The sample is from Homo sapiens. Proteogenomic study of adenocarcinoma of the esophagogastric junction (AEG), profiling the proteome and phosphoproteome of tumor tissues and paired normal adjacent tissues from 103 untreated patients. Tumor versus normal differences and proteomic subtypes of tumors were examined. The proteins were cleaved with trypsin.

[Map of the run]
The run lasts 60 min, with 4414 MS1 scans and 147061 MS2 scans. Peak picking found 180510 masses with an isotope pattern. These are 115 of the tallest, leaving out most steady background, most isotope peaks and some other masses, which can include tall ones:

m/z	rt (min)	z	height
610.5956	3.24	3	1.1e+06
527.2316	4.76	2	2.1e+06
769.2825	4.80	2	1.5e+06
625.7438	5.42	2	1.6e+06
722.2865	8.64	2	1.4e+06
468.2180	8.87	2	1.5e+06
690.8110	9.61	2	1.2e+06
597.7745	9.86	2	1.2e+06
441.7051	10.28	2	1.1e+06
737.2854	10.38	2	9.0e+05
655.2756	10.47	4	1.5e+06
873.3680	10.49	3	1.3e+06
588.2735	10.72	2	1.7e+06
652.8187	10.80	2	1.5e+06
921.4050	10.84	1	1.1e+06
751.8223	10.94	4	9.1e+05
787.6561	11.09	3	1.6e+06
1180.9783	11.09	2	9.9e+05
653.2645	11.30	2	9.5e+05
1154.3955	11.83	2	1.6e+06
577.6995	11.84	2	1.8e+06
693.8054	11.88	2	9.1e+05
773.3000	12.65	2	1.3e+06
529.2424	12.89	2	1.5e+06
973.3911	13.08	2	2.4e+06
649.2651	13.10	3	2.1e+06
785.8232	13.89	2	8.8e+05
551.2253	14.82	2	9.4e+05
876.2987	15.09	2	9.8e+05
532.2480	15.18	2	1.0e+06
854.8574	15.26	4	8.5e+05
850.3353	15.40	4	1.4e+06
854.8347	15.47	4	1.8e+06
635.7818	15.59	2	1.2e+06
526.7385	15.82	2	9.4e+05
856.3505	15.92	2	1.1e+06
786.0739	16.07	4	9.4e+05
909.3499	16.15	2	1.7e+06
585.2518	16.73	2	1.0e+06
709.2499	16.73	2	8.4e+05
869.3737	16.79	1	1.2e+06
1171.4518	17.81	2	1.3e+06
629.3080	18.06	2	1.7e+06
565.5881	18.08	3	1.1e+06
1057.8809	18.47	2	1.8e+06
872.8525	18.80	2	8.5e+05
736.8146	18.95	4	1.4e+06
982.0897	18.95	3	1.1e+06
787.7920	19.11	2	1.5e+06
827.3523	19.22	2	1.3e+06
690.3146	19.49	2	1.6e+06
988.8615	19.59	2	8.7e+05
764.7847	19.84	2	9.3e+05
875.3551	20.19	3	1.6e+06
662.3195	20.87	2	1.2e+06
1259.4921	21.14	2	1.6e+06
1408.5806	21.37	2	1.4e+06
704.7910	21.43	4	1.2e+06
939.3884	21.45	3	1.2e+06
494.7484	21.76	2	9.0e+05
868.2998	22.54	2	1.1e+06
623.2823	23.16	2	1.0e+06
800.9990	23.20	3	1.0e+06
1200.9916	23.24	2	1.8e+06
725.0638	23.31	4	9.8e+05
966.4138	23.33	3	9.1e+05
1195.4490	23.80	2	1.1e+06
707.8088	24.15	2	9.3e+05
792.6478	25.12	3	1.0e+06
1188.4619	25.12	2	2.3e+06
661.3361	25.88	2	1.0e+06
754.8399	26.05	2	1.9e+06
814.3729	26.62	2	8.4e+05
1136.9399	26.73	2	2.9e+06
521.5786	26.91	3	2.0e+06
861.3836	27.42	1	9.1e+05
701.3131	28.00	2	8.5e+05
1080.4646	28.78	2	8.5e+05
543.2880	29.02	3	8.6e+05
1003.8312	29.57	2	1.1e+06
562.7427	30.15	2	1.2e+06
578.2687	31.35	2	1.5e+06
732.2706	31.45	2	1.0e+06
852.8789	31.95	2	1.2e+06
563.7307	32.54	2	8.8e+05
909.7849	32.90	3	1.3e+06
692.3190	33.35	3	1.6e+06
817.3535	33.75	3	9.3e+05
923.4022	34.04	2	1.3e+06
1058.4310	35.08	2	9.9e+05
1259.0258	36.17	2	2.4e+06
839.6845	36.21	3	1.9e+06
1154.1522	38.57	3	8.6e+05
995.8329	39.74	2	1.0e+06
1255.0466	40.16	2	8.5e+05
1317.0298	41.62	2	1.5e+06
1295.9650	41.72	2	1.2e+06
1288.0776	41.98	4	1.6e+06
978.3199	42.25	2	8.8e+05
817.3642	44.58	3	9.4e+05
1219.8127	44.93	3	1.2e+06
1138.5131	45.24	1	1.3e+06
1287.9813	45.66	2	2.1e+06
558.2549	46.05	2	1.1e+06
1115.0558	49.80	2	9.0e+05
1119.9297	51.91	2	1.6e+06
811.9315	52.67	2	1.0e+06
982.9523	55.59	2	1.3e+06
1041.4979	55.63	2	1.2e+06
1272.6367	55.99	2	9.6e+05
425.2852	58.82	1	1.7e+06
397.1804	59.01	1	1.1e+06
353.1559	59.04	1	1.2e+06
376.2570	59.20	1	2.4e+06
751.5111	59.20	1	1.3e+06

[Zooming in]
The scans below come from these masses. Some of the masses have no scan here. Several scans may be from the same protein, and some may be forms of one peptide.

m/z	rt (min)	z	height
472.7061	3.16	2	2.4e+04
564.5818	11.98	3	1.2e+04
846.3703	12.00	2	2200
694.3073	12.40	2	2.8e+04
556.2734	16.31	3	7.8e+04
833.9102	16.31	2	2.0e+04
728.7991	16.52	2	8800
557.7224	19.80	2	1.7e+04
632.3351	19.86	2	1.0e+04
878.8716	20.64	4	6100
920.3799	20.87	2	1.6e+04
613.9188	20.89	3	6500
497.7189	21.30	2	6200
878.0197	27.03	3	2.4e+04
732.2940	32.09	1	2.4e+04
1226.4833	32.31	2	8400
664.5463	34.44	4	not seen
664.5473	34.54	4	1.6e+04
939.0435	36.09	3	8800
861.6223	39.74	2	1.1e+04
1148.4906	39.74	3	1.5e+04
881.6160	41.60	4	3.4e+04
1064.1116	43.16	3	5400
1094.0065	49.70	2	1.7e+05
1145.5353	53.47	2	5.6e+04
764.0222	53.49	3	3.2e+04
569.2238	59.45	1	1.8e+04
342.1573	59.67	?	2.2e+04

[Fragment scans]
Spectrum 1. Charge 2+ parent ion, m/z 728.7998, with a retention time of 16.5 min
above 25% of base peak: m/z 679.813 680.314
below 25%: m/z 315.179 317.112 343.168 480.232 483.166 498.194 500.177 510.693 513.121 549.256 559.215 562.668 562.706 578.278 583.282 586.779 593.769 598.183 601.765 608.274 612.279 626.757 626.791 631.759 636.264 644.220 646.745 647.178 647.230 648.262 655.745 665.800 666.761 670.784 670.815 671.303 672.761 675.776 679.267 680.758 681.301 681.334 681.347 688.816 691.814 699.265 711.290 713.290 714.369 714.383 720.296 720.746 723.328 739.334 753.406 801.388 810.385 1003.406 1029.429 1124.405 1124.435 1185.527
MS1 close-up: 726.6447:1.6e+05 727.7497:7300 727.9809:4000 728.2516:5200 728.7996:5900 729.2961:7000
Hits: {"GERHS[Phospho]AYNEWK": "99%"}
Protein: Butyrophilin subfamily 3 member A1 (BTN3A1, O00481)
Peak annotations: [(315.18, "a(3)"), (343.17, "b(3)"), (480.23, "b(4)"), (498.19, "b(8)++"), (549.26, "b(5)-H3PO4"), (562.71, "b(9)++"), (586.78, "y(9)-H3PO4++"), (626.76, "y(9)-H2O++"), (646.75, "b(10)-H2O++"), (647.23, "b(5)"), (655.75, "b(10)++"), (679.81, "prec-H3PO4++"), (680.31, "prec-H3PO4++ iso1"), (720.30, "prec-NH3++"), (739.33, "y(5)"), (810.39, "y(6)"), (1124.41, "b(9)")]

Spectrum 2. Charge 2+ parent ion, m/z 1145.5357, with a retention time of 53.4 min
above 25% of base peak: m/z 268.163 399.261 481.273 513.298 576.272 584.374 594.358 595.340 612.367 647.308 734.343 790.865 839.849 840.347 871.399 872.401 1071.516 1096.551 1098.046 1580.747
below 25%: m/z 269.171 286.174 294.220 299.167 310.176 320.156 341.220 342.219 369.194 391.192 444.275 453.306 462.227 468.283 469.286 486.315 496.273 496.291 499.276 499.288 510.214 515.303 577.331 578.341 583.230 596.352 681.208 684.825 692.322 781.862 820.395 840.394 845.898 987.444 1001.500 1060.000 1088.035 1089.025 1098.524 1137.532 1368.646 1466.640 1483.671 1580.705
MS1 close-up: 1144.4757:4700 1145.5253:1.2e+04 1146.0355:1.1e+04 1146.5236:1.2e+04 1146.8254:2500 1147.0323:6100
Hits: {"ATLLNVPDLS[Phospho]DSIHSANASER": "98%"}
Protein: Tight junction protein 1 (TJP1, Q07157)
Peak annotations: [(268.16, "b(3)-H2O"), (286.17, "b(3)"), (391.19, "y(3)"), (399.26, "b(4)"), (462.23, "y(4)"), (496.27, "b(5)-NH3"), (513.30, "b(5)"), (576.27, "y(5)"), (584.37, "a(6)"), (594.36, "b(6)-H2O"), (595.34, "b(6)-NH3"), (612.37, "b(6)"), (647.31, "y(6)"), (684.83, "y(13)-H3PO4++"), (734.34, "y(7)"), (790.87, "y(15)-H3PO4++"), (839.85, "y(15)++"), (840.35, "y(15)++ iso1"), (840.39, "y(16)-H3PO4++"), (871.40, "y(8)"), (872.40, "y(8) iso1"), (1071.52, "y(10)"), (1096.55, "prec-H3PO4++"), (1368.65, "y(13)-H3PO4"), (1466.64, "y(13)"), (1483.67, "y(14)-H3PO4"), (1580.75, "y(15)-H3PO4")]

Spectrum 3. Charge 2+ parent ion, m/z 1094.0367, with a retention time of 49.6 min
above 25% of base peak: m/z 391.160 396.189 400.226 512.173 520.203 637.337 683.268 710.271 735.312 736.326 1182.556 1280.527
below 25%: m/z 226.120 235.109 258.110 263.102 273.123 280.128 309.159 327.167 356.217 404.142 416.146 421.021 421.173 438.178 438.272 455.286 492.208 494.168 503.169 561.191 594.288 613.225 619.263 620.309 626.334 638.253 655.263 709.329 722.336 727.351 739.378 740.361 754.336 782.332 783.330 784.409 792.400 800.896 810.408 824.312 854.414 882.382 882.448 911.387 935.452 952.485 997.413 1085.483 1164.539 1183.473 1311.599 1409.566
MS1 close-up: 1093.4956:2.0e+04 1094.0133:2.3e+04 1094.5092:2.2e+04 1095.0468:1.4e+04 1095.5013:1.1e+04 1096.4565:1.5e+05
Hits: {"IIEVAPQVATQNVNPTPGATS[Phospho]": "85%", "anything else": "15%"}
Protein: Selenide, water dikinase 1 (SEPHS1, P49903)
Peak annotations: [(356.22, "b(3)"), (455.29, "b(4)"), (494.17, "y(5)-H2O"), (512.17, "y(5)"), (613.23, "y(6)"), (710.27, "y(7)"), (824.31, "y(8)")]

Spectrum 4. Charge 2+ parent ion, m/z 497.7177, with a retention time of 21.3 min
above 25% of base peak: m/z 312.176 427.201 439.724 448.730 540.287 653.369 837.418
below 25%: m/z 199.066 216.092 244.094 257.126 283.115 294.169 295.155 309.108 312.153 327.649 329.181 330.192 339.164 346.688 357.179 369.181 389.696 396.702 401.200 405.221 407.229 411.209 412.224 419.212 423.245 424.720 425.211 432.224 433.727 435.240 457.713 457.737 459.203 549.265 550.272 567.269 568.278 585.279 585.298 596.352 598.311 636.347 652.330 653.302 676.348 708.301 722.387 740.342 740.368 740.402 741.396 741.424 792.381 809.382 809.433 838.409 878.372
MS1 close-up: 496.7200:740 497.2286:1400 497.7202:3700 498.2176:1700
Hits: {"SS[Phospho]SILDHR": "80%", "S[Phospho]SSILDHR": "15%"}
Protein: Dual specificity protein phosphatase 12 (DUSP12, Q9UNI6)
Peak annotations (best match): [(244.09, "b(3)-H3PO4"), (312.18, "y(2)"), (357.18, "b(4)-H3PO4"), (427.20, "y(3)"), (448.73, "prec-H3PO4++"), (540.29, "y(4)"), (585.28, "b(6)-H3PO4"), (636.35, "y(5)-NH3"), (653.37, "y(5)"), (722.39, "y(6)-H2O"), (740.40, "y(6)")]

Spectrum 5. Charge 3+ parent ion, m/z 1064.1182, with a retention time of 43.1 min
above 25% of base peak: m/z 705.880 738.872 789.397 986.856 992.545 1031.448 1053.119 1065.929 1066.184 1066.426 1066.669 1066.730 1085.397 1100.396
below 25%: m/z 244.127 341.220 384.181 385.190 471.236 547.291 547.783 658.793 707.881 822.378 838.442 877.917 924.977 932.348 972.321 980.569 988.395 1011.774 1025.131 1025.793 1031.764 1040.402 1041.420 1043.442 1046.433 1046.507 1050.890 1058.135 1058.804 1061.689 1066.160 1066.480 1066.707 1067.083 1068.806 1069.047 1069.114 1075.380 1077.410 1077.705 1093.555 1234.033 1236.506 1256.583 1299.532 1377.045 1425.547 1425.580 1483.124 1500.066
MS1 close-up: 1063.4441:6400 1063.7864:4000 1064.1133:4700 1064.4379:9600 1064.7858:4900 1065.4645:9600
Hits: not identified

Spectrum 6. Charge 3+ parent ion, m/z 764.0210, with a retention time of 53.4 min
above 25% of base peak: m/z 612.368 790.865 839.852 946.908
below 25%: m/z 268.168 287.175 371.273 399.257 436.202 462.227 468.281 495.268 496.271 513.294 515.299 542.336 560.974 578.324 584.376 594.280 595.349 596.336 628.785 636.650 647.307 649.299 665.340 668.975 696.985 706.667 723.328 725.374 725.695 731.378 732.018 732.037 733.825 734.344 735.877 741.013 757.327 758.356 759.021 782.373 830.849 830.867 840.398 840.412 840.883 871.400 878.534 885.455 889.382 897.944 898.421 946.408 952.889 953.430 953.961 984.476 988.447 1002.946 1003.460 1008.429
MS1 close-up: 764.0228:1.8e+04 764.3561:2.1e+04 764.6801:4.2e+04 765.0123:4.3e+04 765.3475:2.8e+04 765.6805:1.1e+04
The same neutral mass as scan 2, in a different charge state and at about the same time. A modification may sit on another residue here, which would move the fragments between the two sites. Shared peaks include that scan's b(4), b(5), b(6), y(4), y(6), y(7), y(8) and y(15)++.
Hits: {"ATLLNVPDLSDS[Phospho]IHSANASER": "55%", "ATLLNVPDLS[Phospho]DSIHSANASER": "45%"}
Protein: Tight junction protein 1 (TJP1, Q07157)
Peak annotations (best match): [(268.17, "b(3)-H2O"), (399.26, "b(4)"), (436.20, "y(8)++"), (462.23, "y(4)"), (496.27, "b(5)-NH3"), (513.29, "b(5)"), (584.38, "a(6)"), (595.35, "b(6)-NH3"), (612.37, "b(6)"), (647.31, "y(6)"), (706.67, "y(19)+++"), (731.38, "prec-H3PO4+++"), (733.83, "y(13)++"), (734.34, "y(7)"), (758.36, "prec-NH3+++"), (790.87, "y(15)-H3PO4++"), (830.85, "y(15)-H2O++"), (839.85, "y(15)++"), (840.40, "y(16)-H3PO4++"), (871.40, "y(8)"), (889.38, "y(16)++"), (946.41, "y(17)++"), (946.91, "y(17)++ iso1"), (953.96, "y(18)-H3PO4++"), (984.48, "y(9)"), (1002.95, "y(18)++")]

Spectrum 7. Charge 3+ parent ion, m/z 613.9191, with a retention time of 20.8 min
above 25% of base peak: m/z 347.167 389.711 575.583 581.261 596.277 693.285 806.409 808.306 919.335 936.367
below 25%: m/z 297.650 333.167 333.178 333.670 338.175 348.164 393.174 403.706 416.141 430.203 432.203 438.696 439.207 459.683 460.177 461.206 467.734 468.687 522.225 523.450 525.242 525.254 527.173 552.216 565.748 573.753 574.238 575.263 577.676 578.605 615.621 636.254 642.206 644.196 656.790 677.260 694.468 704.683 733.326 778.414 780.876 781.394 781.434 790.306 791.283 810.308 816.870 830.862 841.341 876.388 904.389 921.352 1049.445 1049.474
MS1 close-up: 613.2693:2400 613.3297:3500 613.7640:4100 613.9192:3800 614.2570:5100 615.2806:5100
Hits: {"ASRDPS[Phospho]PIQDGNEDMK": "99%"}
Protein: Calcium/calmodulin-dependent protein kinase type IV (CAMK4, Q16566)
Peak annotations: [(347.17, "b(7)-H3PO4++"), (393.17, "y(3)"), (403.71, "b(8)-H3PO4++"), (416.14, "internal DGNE"), (430.20, "b(4)"), (459.68, "y(8)-H2O++"), (460.18, "y(8)-NH3++"), (467.73, "b(9)-H3PO4++"), (468.69, "y(8)++"), (522.23, "y(4)"), (525.25, "b(10)-H3PO4++"), (573.75, "y(10)++"), (574.24, "b(10)++"), (581.26, "prec-H3PO4+++"), (596.28, "b(6)-H3PO4"), (636.25, "y(5)"), (656.79, "y(12)-H3PO4++"), (693.29, "y(6)"), (790.31, "y(7)-H2O"), (791.28, "y(7)-NH3"), (806.41, "b(8)-H3PO4"), (808.31, "y(7)"), (841.34, "y(14)++"), (876.39, "a(8)"), (904.39, "b(8)"), (919.34, "y(8)-NH3"), (936.37, "y(8)"), (1049.45, "y(9)"), (1049.47, "b(10)-H3PO4")]

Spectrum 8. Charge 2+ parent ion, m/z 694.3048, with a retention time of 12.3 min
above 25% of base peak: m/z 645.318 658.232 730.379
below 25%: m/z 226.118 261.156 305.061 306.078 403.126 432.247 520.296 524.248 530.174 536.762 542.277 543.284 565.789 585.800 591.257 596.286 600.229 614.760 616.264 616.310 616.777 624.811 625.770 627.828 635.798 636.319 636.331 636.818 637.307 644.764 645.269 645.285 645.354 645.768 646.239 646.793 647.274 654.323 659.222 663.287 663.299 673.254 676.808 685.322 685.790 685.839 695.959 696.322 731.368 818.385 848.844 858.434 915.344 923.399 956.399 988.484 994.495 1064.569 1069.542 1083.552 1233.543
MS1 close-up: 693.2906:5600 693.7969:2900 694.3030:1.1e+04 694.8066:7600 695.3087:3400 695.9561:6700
Hits: {"HS[Phospho]PQQPSNGSLR": "90%"}
Protein: Tight junction protein 1 (TJP1, Q07157)
Peak annotations: [(226.12, "internal PQ"), (305.06, "b(2)"), (432.25, "y(4)"), (530.17, "b(4)"), (542.28, "y(10)++"), (616.31, "y(6)-NH3"), (616.78, "y(11)-H2O++"), (625.77, "y(11)++"), (645.32, "prec-H3PO4++"), (658.23, "b(5)"), (685.79, "prec-NH3++"), (730.38, "y(7)"), (858.43, "y(8)"), (1083.55, "y(10)"), (1233.54, "y(11)-NH3")]

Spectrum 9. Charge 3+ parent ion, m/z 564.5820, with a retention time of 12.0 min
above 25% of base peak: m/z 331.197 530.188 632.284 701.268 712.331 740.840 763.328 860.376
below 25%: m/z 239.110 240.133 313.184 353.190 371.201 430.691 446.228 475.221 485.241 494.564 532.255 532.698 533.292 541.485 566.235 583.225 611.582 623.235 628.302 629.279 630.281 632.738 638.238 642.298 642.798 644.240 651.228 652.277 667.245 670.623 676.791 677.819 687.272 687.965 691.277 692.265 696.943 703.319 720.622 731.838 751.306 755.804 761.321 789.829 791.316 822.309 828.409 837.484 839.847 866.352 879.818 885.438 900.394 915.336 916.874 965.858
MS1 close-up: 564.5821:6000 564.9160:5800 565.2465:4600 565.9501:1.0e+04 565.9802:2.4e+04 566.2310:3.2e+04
Hits: {"LGS[Phospho]ASSSHGSIQESHK": "90%"}
Protein: Calcium/calmodulin-dependent protein kinase type IV (CAMK4, Q16566)
Peak annotations: [(240.13, "b(3)-H3PO4"), (353.19, "y(3)-H2O"), (371.20, "y(3)"), (628.30, "y(5)"), (642.30, "y(12)++"), (642.80, "y(12)++ iso1"), (677.82, "y(13)++"), (712.33, "y(14)-H3PO4++"), (740.84, "y(15)-H3PO4++"), (761.32, "y(14)++"), (789.83, "y(15)++"), (828.41, "y(7)"), (885.44, "y(8)")]

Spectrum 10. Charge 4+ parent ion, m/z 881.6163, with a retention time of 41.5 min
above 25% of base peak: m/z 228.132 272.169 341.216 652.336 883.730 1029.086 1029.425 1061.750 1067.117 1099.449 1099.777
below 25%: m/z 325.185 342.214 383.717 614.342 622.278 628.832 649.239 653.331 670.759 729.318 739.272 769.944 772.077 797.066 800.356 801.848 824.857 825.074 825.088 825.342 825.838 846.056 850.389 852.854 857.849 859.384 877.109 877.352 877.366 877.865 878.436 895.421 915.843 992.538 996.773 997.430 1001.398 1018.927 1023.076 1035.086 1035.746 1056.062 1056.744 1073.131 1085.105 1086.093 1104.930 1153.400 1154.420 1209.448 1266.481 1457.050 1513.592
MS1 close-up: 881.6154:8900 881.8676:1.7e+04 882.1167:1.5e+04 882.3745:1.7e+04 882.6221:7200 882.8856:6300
Hits: {"VQIPVSRPDPEPVS[Phospho]DNEEDSY[Phospho]DEEIHDPR": "40%", "VQIPVSRPDPEPVS[Phospho]DNEEDS[Phospho]YDEEIHDPR": "35%", "anything else": "25%"}
Protein: Tight junction protein 1 (TJP1, Q07157), if the peptide is right
Peak annotations (best match): [(228.13, "b(2)"), (272.17, "y(2)"), (341.22, "b(3)"), (652.34, "internal PVSRPD"), (670.76, "y(10)++"), (877.11, "prec-H2O++++"), (877.35, "prec-H2O++++ iso1"), (877.37, "prec-NH3++++"), (895.42, "y(7)"), (992.54, "b(9)"), (1061.75, "y(26)+++"), (1099.45, "y(27)+++"), (1099.78, "y(27)+++ iso1"), (1153.40, "y(18)++")]

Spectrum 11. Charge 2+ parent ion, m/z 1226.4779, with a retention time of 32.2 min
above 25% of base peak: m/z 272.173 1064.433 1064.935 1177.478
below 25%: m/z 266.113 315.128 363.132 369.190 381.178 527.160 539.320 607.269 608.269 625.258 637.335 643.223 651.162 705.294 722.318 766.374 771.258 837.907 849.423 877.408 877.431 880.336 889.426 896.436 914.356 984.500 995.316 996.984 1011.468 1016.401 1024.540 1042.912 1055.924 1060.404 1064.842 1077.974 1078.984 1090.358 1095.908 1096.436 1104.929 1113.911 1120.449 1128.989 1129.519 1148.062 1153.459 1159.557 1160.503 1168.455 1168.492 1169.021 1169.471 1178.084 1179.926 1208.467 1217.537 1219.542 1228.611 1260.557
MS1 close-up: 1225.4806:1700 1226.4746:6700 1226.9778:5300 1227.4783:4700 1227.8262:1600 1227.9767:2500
Hits: {"PEPVS[Phospho]DNEEDSYDEEIHDPR": "75%", "PEPVSDNEEDS[Phospho]YDEEIHDPR": "10%", "anything else": "15%"}
Protein: Tight junction protein 1 (TJP1, Q07157)
Peak annotations (best match): [(272.17, "y(2)"), (369.19, "y(3)-H2O"), (607.27, "b(6)-H3PO4"), (637.34, "y(5)"), (766.37, "y(6)"), (877.41, "y(7)-H2O"), (1064.43, "y(18)-H3PO4++"), (1064.94, "y(18)-H3PO4++ iso1"), (1104.93, "y(18)-NH3++"), (1177.48, "prec-H3PO4++"), (1260.56, "y(10)")]

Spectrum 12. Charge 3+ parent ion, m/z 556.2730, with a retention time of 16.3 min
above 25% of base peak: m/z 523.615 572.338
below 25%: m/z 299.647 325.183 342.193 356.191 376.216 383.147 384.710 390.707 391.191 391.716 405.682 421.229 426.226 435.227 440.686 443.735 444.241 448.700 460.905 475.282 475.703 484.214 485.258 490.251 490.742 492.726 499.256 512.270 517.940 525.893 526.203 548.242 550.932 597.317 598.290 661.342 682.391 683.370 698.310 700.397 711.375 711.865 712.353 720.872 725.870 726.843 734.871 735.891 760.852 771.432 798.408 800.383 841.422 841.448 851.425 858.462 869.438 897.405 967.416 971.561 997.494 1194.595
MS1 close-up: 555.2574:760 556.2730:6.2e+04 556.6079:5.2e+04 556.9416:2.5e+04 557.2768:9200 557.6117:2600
Hits: {"KS[Phospho]REDLSAQPVQTK": "99%"}
Protein: Tight junction protein 1 (TJP1, Q07157)
Peak annotations: [(299.65, "b(5)-H3PO4++"), (325.18, "internal QPV"), (342.19, "y(6)-NH3++"), (356.19, "b(6)-H3PO4++"), (376.22, "y(3)"), (421.23, "y(8)-NH3++"), (435.23, "b(8)-H3PO4++"), (448.70, "b(7)++"), (475.28, "y(4)"), (475.70, "b(8)-NH3++"), (484.21, "b(8)++"), (499.26, "b(9)-H3PO4++"), (523.62, "prec-H3PO4+++"), (548.24, "b(9)++"), (572.34, "y(5)"), (597.32, "b(11)-H3PO4++"), (598.29, "b(5)-H3PO4"), (661.34, "b(12)-H3PO4++"), (682.39, "y(6)-H2O"), (683.37, "y(6)-NH3"), (700.40, "y(6)"), (711.38, "b(6)-H3PO4"), (711.87, "b(13)-H3PO4++"), (720.87, "y(13)-H3PO4++"), (760.85, "b(13)++"), (771.43, "y(7)"), (798.41, "b(7)-H3PO4"), (841.45, "y(8)-NH3"), (858.46, "y(8)"), (869.44, "b(8)-H3PO4"), (967.42, "b(8)"), (971.56, "y(9)"), (997.49, "b(9)-H3PO4")]

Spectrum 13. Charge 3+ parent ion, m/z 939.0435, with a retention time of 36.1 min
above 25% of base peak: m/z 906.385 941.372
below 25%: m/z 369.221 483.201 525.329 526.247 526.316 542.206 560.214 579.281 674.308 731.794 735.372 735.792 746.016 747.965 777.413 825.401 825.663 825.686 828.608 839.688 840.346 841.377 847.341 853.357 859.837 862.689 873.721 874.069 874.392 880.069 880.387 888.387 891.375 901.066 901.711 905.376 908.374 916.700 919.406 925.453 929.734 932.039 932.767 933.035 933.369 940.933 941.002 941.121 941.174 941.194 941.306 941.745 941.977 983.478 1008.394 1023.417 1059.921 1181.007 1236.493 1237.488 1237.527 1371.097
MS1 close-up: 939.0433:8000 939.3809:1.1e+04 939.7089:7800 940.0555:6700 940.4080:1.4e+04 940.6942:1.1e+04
Hits: {"DDISEIQSLAS[Phospho]DHS[Phospho]GRS[Phospho]HDRPPR": "40%", "DDISEIQS[Phospho]LAS[Phospho]DHSGRS[Phospho]HDRPPR": "10%", "DDISEIQS[Phospho]LAS[Phospho]DHS[Phospho]GRSHDRPPR": "10%", "DDISEIQS[Phospho]LASDHS[Phospho]GRS[Phospho]HDRPPR": "5%", "anything else": "35%"}
Protein: Tight junction protein 1 (TJP1, Q07157), if the peptide is right
Peak annotations (best match): [(369.22, "y(3)"), (525.33, "y(4)"), (542.21, "b(5)-H2O"), (560.21, "b(5)"), (579.28, "y(9)++"), (777.41, "y(6)"), (888.39, "b(8)"), (906.39, "prec-H3PO4+++"), (933.04, "prec-H2O+++"), (933.37, "prec-NH3+++"), (983.48, "b(9)-H2O"), (1236.49, "y(20)++")]

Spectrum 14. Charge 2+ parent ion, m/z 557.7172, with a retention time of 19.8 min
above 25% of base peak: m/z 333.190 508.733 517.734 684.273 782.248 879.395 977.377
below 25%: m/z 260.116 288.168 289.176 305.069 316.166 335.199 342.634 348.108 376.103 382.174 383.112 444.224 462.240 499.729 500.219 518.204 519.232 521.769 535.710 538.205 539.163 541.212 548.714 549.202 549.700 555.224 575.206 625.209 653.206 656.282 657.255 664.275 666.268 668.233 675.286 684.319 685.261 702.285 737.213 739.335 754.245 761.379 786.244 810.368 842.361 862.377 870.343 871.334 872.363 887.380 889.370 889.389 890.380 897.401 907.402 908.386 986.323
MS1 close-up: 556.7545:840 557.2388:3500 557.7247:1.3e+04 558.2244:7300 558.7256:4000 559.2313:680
Relative to scan 1, this peptide measures about 342.17 Da lighter. Recurring here: scan 1's y(5) and y(6). Shifted by that mass: that scan's b(5) to 305.07 (b(2) here), b(9) to 782.25 (b(6) here).
Hits: {"HS[Phospho]AYNEWK": "99%"}
Protein: Butyrophilin subfamily 3 member A1 (BTN3A1, O00481)
Peak annotations: [(305.07, "b(2)"), (316.17, "y(2)-NH3"), (333.19, "y(2)"), (342.63, "b(6)-H3PO4++"), (348.11, "a(3)"), (376.10, "b(3)"), (383.11, "b(6)-NH3++"), (444.22, "y(3)-H2O"), (462.24, "y(3)"), (508.73, "prec-H3PO4++"), (539.16, "b(4)"), (548.71, "prec-H2O++"), (549.20, "prec-NH3++"), (549.70, "prec-NH3++ iso1"), (555.22, "b(5)-H3PO4"), (625.21, "a(5)"), (653.21, "b(5)"), (684.27, "b(6)-H3PO4"), (739.34, "y(5)"), (782.25, "b(6)"), (810.37, "y(6)"), (870.34, "b(7)-H3PO4"), (879.40, "y(7)-H3PO4"), (977.38, "y(7)")]

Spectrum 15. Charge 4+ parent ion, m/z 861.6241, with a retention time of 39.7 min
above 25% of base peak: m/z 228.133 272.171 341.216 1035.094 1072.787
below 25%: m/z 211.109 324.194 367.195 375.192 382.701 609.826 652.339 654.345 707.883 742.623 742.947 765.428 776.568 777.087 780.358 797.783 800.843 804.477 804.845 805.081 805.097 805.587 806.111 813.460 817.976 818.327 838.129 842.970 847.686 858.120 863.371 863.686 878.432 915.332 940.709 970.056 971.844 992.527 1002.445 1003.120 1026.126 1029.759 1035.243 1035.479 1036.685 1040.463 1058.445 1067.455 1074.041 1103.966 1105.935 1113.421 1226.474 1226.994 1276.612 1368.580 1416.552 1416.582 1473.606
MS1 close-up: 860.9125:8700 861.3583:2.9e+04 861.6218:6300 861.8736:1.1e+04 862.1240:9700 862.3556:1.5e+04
Hits: {"VQIPVSRPDPEPVSDNEEDSY[Phospho]DEEIHDPR": "75%", "VQIPVSRPDPEPVSDNEEDS[Phospho]YDEEIHDPR": "15%", "anything else": "10%"}
Protein: Tight junction protein 1 (TJP1, Q07157)
Peak annotations (best match): [(211.11, "b(2)-NH3"), (228.13, "b(2)"), (272.17, "y(2)"), (324.19, "b(3)-NH3"), (341.22, "b(3)"), (609.83, "b(11)++"), (652.34, "internal PVSRPD"), (707.88, "b(13)++"), (742.62, "y(18)+++"), (776.57, "y(26)++++"), (804.85, "y(27)++++"), (805.10, "y(27)++++ iso1"), (817.98, "y(20)+++"), (940.71, "y(23)+++"), (971.84, "y(15)++"), (1035.09, "y(26)+++"), (1072.79, "y(27)+++"), (1113.42, "y(18)++"), (1226.47, "y(20)++")]

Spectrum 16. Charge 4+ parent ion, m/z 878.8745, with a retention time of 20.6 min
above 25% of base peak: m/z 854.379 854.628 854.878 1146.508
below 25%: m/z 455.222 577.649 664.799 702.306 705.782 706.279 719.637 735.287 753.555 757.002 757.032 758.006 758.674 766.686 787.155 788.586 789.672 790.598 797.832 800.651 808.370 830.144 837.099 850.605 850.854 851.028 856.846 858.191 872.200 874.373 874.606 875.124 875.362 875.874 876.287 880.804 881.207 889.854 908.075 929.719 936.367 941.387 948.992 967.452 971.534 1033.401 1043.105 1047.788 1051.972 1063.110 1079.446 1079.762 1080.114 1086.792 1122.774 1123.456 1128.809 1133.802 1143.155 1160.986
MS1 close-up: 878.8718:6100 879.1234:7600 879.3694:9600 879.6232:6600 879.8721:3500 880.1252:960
Hits: {"LGSAS[Phospho]SSHGSIQESHKASRDPS[Phospho]PIQDGNEDMK": "10%", "LGSASS[Phospho]SHGSIQESHKASRDPS[Phospho]PIQDGNEDMK": "10%", "LGS[Phospho]ASSSHGSIQESHKASRDPS[Phospho]PIQDGNEDMK": "10%", "LGSASSS[Phospho]HGSIQESHKASRDPS[Phospho]PIQDGNEDMK": "10%", "anything else": "60%"}
Protein: Calcium/calmodulin-dependent protein kinase type IV (CAMK4, Q16566), if the peptide is right
Peak annotations (best match): [(702.31, "y(18)+++"), (705.78, "y(12)++"), (706.28, "y(12)++ iso1"), (789.67, "b(22)+++"), (850.61, "y(31)++++"), (850.85, "y(31)++++ iso1"), (854.38, "prec-H3PO4++++"), (854.63, "prec-H3PO4++++ iso1"), (854.88, "prec-H3PO4++++ iso2"), (874.37, "prec-H2O++++"), (874.61, "prec-NH3++++"), (875.87, "y(15)-H2O++"), (936.37, "y(8)"), (1051.97, "b(20)++"), (1122.77, "b(31)+++"), (1133.80, "y(31)+++"), (1146.51, "y(10)"), (1160.99, "y(20)++")]

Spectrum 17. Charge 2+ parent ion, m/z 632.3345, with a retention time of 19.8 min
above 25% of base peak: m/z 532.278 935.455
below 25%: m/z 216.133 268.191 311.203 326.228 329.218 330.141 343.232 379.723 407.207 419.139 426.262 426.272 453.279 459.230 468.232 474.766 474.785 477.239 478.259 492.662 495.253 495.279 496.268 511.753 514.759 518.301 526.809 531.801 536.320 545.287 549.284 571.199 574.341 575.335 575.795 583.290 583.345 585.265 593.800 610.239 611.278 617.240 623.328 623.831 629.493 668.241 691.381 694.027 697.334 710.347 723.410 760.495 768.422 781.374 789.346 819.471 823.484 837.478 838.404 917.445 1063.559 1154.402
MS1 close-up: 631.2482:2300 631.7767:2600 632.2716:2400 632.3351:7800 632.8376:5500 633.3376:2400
Hits: {"ISKPGAVST[Phospho]PVK": "50%", "ISKPGAVS[Phospho]TPVK": "45%"}
Protein: Tight junction protein 1 (TJP1, Q07157)
Peak annotations (best match): [(216.13, "internal SK"), (311.20, "b(3)-H2O"), (329.22, "b(3)"), (343.23, "y(3)"), (426.27, "b(4)"), (459.23, "y(9)-H2O++"), (468.23, "y(9)++"), (526.81, "y(11)-H3PO4++"), (532.28, "y(10)++"), (536.32, "b(6)-H2O"), (575.80, "y(11)++"), (583.35, "prec-H3PO4++"), (611.28, "y(5)"), (623.33, "prec-H2O++"), (623.83, "prec-NH3++"), (710.35, "y(6)"), (723.41, "b(8)-NH3"), (781.37, "y(7)"), (837.48, "y(9)-H3PO4"), (838.40, "y(8)"), (917.45, "y(9)-H2O"), (935.46, "y(9)"), (1063.56, "y(10)")]

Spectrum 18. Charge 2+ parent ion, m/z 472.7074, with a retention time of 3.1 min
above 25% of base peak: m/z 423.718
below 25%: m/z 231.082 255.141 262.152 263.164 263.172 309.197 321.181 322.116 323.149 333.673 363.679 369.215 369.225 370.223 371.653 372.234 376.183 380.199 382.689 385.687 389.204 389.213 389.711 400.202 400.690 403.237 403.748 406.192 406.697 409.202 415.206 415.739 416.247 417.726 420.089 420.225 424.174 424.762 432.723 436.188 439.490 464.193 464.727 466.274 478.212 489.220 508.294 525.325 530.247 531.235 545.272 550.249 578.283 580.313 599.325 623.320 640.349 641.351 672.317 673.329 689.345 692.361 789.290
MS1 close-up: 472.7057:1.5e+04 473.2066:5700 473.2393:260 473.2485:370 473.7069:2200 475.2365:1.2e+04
Hits: {"S[Phospho]HDRPPR": "99%"}
Protein: Tight junction protein 1 (TJP1, Q07157)
Peak annotations: [(255.14, "y(2)-NH3"), (263.16, "y(4)++"), (322.12, "b(3)-H3PO4"), (369.23, "y(3)"), (380.20, "y(6)-H2O++"), (389.21, "y(6)++"), (420.09, "b(3)"), (423.72, "prec-H3PO4++"), (464.19, "prec-NH3++"), (478.21, "b(4)-H3PO4"), (508.29, "y(4)-NH3"), (525.33, "y(4)"), (623.32, "y(5)-NH3"), (640.35, "y(5)"), (672.32, "b(6)-H3PO4")]

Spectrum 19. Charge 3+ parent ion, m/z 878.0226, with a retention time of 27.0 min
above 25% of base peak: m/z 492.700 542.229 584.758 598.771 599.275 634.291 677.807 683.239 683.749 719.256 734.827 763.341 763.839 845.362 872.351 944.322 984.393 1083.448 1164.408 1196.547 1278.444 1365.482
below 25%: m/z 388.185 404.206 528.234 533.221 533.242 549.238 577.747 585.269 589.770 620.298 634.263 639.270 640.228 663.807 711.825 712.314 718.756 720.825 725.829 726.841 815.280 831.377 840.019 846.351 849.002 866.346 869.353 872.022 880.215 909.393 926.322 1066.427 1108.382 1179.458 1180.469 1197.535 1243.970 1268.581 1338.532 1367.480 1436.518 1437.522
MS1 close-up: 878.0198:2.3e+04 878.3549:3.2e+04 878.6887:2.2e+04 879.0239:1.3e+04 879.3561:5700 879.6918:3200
Hits: unassigned

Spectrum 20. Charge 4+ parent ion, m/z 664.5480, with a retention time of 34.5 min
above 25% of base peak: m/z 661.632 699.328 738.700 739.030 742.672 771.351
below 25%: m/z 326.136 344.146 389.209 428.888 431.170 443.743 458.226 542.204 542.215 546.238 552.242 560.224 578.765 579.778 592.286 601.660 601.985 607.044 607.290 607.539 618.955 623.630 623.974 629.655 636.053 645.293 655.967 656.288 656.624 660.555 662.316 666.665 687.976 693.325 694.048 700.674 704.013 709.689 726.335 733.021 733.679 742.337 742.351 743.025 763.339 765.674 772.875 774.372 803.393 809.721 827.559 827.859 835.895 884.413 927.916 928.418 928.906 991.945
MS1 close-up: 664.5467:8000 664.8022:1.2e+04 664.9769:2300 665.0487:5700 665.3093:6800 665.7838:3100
Hits: {"DDISEIQSLAS[Phospho]DHSGRSHDRPPR": "35%", "DDISEIQSLASDHS[Phospho]GRSHDRPPR": "25%", "DDISEIQSLASDHSGRS[Phospho]HDRPPR": "20%", "anything else": "20%"}
Protein: Tight junction protein 1 (TJP1, Q07157)
Peak annotations (best match): [(326.14, "b(3)-H2O"), (344.15, "b(3)"), (389.21, "y(6)++"), (431.17, "b(4)"), (542.20, "b(5)-H2O"), (552.24, "y(14)+++"), (560.22, "b(5)"), (578.77, "y(20)++++"), (618.96, "y(16)+++"), (661.63, "y(17)+++"), (699.33, "y(18)+++"), (742.35, "y(19)+++"), (771.35, "y(20)+++"), (827.86, "y(14)++"), (884.41, "y(15)++"), (927.92, "y(16)++"), (928.42, "y(16)++ iso1"), (991.95, "y(17)++")]

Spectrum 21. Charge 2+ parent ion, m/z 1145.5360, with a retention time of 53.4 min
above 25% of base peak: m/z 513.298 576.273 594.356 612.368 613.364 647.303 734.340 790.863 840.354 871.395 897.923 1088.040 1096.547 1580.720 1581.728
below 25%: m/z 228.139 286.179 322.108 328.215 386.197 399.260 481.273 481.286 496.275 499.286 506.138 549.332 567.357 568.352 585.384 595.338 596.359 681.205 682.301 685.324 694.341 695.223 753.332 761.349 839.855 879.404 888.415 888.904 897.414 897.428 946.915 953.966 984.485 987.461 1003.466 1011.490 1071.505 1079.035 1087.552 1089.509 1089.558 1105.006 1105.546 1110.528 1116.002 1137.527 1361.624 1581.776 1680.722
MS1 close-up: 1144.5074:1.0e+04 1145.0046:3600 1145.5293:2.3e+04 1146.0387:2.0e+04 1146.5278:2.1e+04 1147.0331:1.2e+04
The same precursor as scan 2 and at about the same time. Shared peaks include that scan's b(5), b(6), y(5), y(6), y(7), y(8), y(10) and y(15)++.
Hits: {"ATLLNVPDLS[Phospho]DSIHSANASER": "90%", "ATLLNVPDLSDS[Phospho]IHSANASER": "5%"}
Protein: Tight junction protein 1 (TJP1, Q07157)
Peak annotations (best match): [(286.18, "b(3)"), (399.26, "b(4)"), (496.28, "b(5)-NH3"), (513.30, "b(5)"), (576.27, "y(5)"), (594.36, "b(6)-H2O"), (595.34, "b(6)-NH3"), (612.37, "b(6)"), (647.30, "y(6)"), (695.22, "internal PDLS[Phospho]DS"), (734.34, "y(7)"), (790.86, "y(15)-H3PO4++"), (839.86, "y(15)++"), (840.35, "y(15)++ iso1"), (871.40, "y(8)"), (897.43, "y(17)-H3PO4++"), (897.92, "y(17)-H3PO4++ iso1"), (953.97, "y(18)-H3PO4++"), (984.49, "y(9)"), (1071.51, "y(10)"), (1096.55, "prec-H3PO4++"), (1580.72, "y(15)-H3PO4"), (1581.73, "y(15)-H3PO4 iso1")]

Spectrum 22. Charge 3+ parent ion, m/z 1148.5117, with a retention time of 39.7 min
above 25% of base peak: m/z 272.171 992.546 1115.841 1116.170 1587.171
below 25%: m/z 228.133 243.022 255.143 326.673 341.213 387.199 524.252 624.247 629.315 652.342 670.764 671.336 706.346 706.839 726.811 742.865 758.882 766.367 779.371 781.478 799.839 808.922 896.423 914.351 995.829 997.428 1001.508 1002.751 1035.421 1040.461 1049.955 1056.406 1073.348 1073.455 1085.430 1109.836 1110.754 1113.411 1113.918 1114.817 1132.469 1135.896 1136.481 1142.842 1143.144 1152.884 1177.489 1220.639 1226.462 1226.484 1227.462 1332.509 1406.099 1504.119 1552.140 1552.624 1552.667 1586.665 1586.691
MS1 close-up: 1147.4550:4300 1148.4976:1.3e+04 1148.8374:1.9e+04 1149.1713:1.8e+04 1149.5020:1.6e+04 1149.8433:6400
Hits: {"VQIPVSRPDPEPVSDNEEDSY[Phospho]DEEIHDPR": "55%", "VQIPVSRPDPEPVSDNEEDS[Phospho]YDEEIHDPR": "25%", "anything else": "20%"}
Protein: Tight junction protein 1 (TJP1, Q07157)
Peak annotations (best match): [(228.13, "b(2)"), (255.14, "y(2)-NH3"), (272.17, "y(2)"), (341.21, "b(3)"), (387.20, "y(3)"), (524.25, "y(4)"), (652.34, "internal PVSRPD"), (670.76, "y(10)++"), (808.92, "b(15)++"), (914.35, "y(14)++"), (992.55, "b(9)"), (1056.41, "y(17)-NH3++"), (1113.41, "y(18)++"), (1113.92, "y(18)++ iso1"), (1115.84, "prec-H3PO4+++"), (1116.17, "prec-H3PO4+++ iso1"), (1142.84, "prec-NH3+++"), (1226.48, "y(20)++"), (1332.51, "y(22)++"), (1552.14, "y(26)++"), (1586.67, "b(27)++")]

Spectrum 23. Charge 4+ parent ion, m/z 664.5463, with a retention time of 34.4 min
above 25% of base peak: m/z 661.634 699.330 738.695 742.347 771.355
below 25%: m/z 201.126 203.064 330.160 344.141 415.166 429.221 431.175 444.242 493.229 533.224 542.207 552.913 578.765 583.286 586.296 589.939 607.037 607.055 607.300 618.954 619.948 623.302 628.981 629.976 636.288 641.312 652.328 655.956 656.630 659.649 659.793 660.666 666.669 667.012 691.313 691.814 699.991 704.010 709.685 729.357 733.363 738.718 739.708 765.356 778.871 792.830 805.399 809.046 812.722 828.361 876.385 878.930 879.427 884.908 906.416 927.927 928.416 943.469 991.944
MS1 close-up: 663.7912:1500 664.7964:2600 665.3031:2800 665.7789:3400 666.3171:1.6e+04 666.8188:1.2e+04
Hits: {"DDISEIQSLASDHS[Phospho]GRSHDRPPR": "40%", "DDISEIQSLASDHSGRS[Phospho]HDRPPR": "35%", "DDISEIQSLAS[Phospho]DHSGRSHDRPPR": "15%", "anything else": "10%"}
Protein: Tight junction protein 1 (TJP1, Q07157)
Peak annotations (best match): [(203.06, "a(2)"), (344.14, "b(3)"), (431.18, "b(4)"), (542.21, "b(5)-H2O"), (578.77, "y(20)++++"), (589.94, "y(15)+++"), (607.04, "y(21)++++"), (618.95, "y(16)+++"), (661.63, "y(17)+++"), (691.31, "y(11)++"), (691.81, "y(11)++ iso1"), (699.33, "y(18)+++"), (742.35, "y(19)+++"), (771.36, "y(20)+++"), (778.87, "y(14)-H3PO4++"), (809.05, "y(21)+++"), (878.93, "y(16)-H3PO4++"), (879.43, "y(16)-H3PO4++ iso1"), (927.93, "y(16)++"), (991.94, "y(17)++")]

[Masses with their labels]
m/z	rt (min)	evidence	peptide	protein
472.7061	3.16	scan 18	S[Phospho]HDRPPR	TJP1
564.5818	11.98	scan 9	LGS[Phospho]ASSSHGSIQESHK	CAMK4
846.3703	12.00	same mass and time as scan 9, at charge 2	LGS[Phospho]ASSSHGSIQESHK	CAMK4
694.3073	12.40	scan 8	HS[Phospho]PQQPSNGSLR	TJP1
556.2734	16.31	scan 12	KS[Phospho]REDLSAQPVQTK	TJP1
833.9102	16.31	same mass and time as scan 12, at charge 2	KS[Phospho]REDLSAQPVQTK	TJP1
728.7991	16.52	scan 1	GERHS[Phospho]AYNEWK	BTN3A1
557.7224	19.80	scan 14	HS[Phospho]AYNEWK	BTN3A1
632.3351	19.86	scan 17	ISKPGAVST[Phospho]PVK (site uncertain)	TJP1
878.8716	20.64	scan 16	LGSAS[Phospho]SSHGSIQESHKASRDPS[Phospho]PIQDGNEDMK (only a guess)	CAMK4, if the peptide is right
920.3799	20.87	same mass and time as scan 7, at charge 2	ASRDPS[Phospho]PIQDGNEDMK	CAMK4
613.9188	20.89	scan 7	ASRDPS[Phospho]PIQDGNEDMK	CAMK4
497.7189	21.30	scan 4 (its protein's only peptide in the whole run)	SS[Phospho]SILDHR (site uncertain)	DUSP12 (rests on one peptide)
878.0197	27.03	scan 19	no label	-
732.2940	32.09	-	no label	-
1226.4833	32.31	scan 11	PEPVS[Phospho]DNEEDSYDEEIHDPR (site uncertain)	TJP1
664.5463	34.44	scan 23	DDISEIQSLASDHS[Phospho]GRSHDRPPR (site uncertain)	TJP1
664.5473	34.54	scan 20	DDISEIQSLAS[Phospho]DHSGRSHDRPPR (site uncertain)	TJP1
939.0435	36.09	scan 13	DDISEIQSLAS[Phospho]DHS[Phospho]GRS[Phospho]HDRPPR (only a guess)	TJP1, if the peptide is right
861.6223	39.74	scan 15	VQIPVSRPDPEPVSDNEEDSY[Phospho]DEEIHDPR (site uncertain)	TJP1
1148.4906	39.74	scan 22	VQIPVSRPDPEPVSDNEEDSY[Phospho]DEEIHDPR (site uncertain)	TJP1
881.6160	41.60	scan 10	VQIPVSRPDPEPVS[Phospho]DNEEDSY[Phospho]DEEIHDPR (only a guess)	TJP1, if the peptide is right
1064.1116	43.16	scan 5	no label	-
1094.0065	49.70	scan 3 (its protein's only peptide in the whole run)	IIEVAPQVATQNVNPTPGATS[Phospho]	SEPHS1 (rests on one peptide)
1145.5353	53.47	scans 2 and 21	ATLLNVPDLS[Phospho]DSIHSANASER	TJP1
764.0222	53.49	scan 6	ATLLNVPDLSDS[Phospho]IHSANASER (site uncertain)	TJP1
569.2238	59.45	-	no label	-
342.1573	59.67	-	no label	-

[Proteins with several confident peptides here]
- Scans 1 and 14: 2 peptides of Butyrophilin subfamily 3 member A1 (BTN3A1, O00481). These scans cover residues 323-333 of its 513 residues.
- Scans 2, 6, 8, 11, 12, 15, 17, 18, 20, 21, 22 and 23: 8 peptides of Tight junction protein 1 (TJP1, Q07157). These scans cover residues 112-140, 266-309, 328-339, 346-357 and 616-629 of its 1748 residues. Scans 10 and 13 may belong here too.
- Scans 7 and 9: 2 peptides of Calcium/calmodulin-dependent protein kinase type IV (CAMK4, Q16566). These scans cover residues 339-370 of its 473 residues. Scan 16 may belong here too.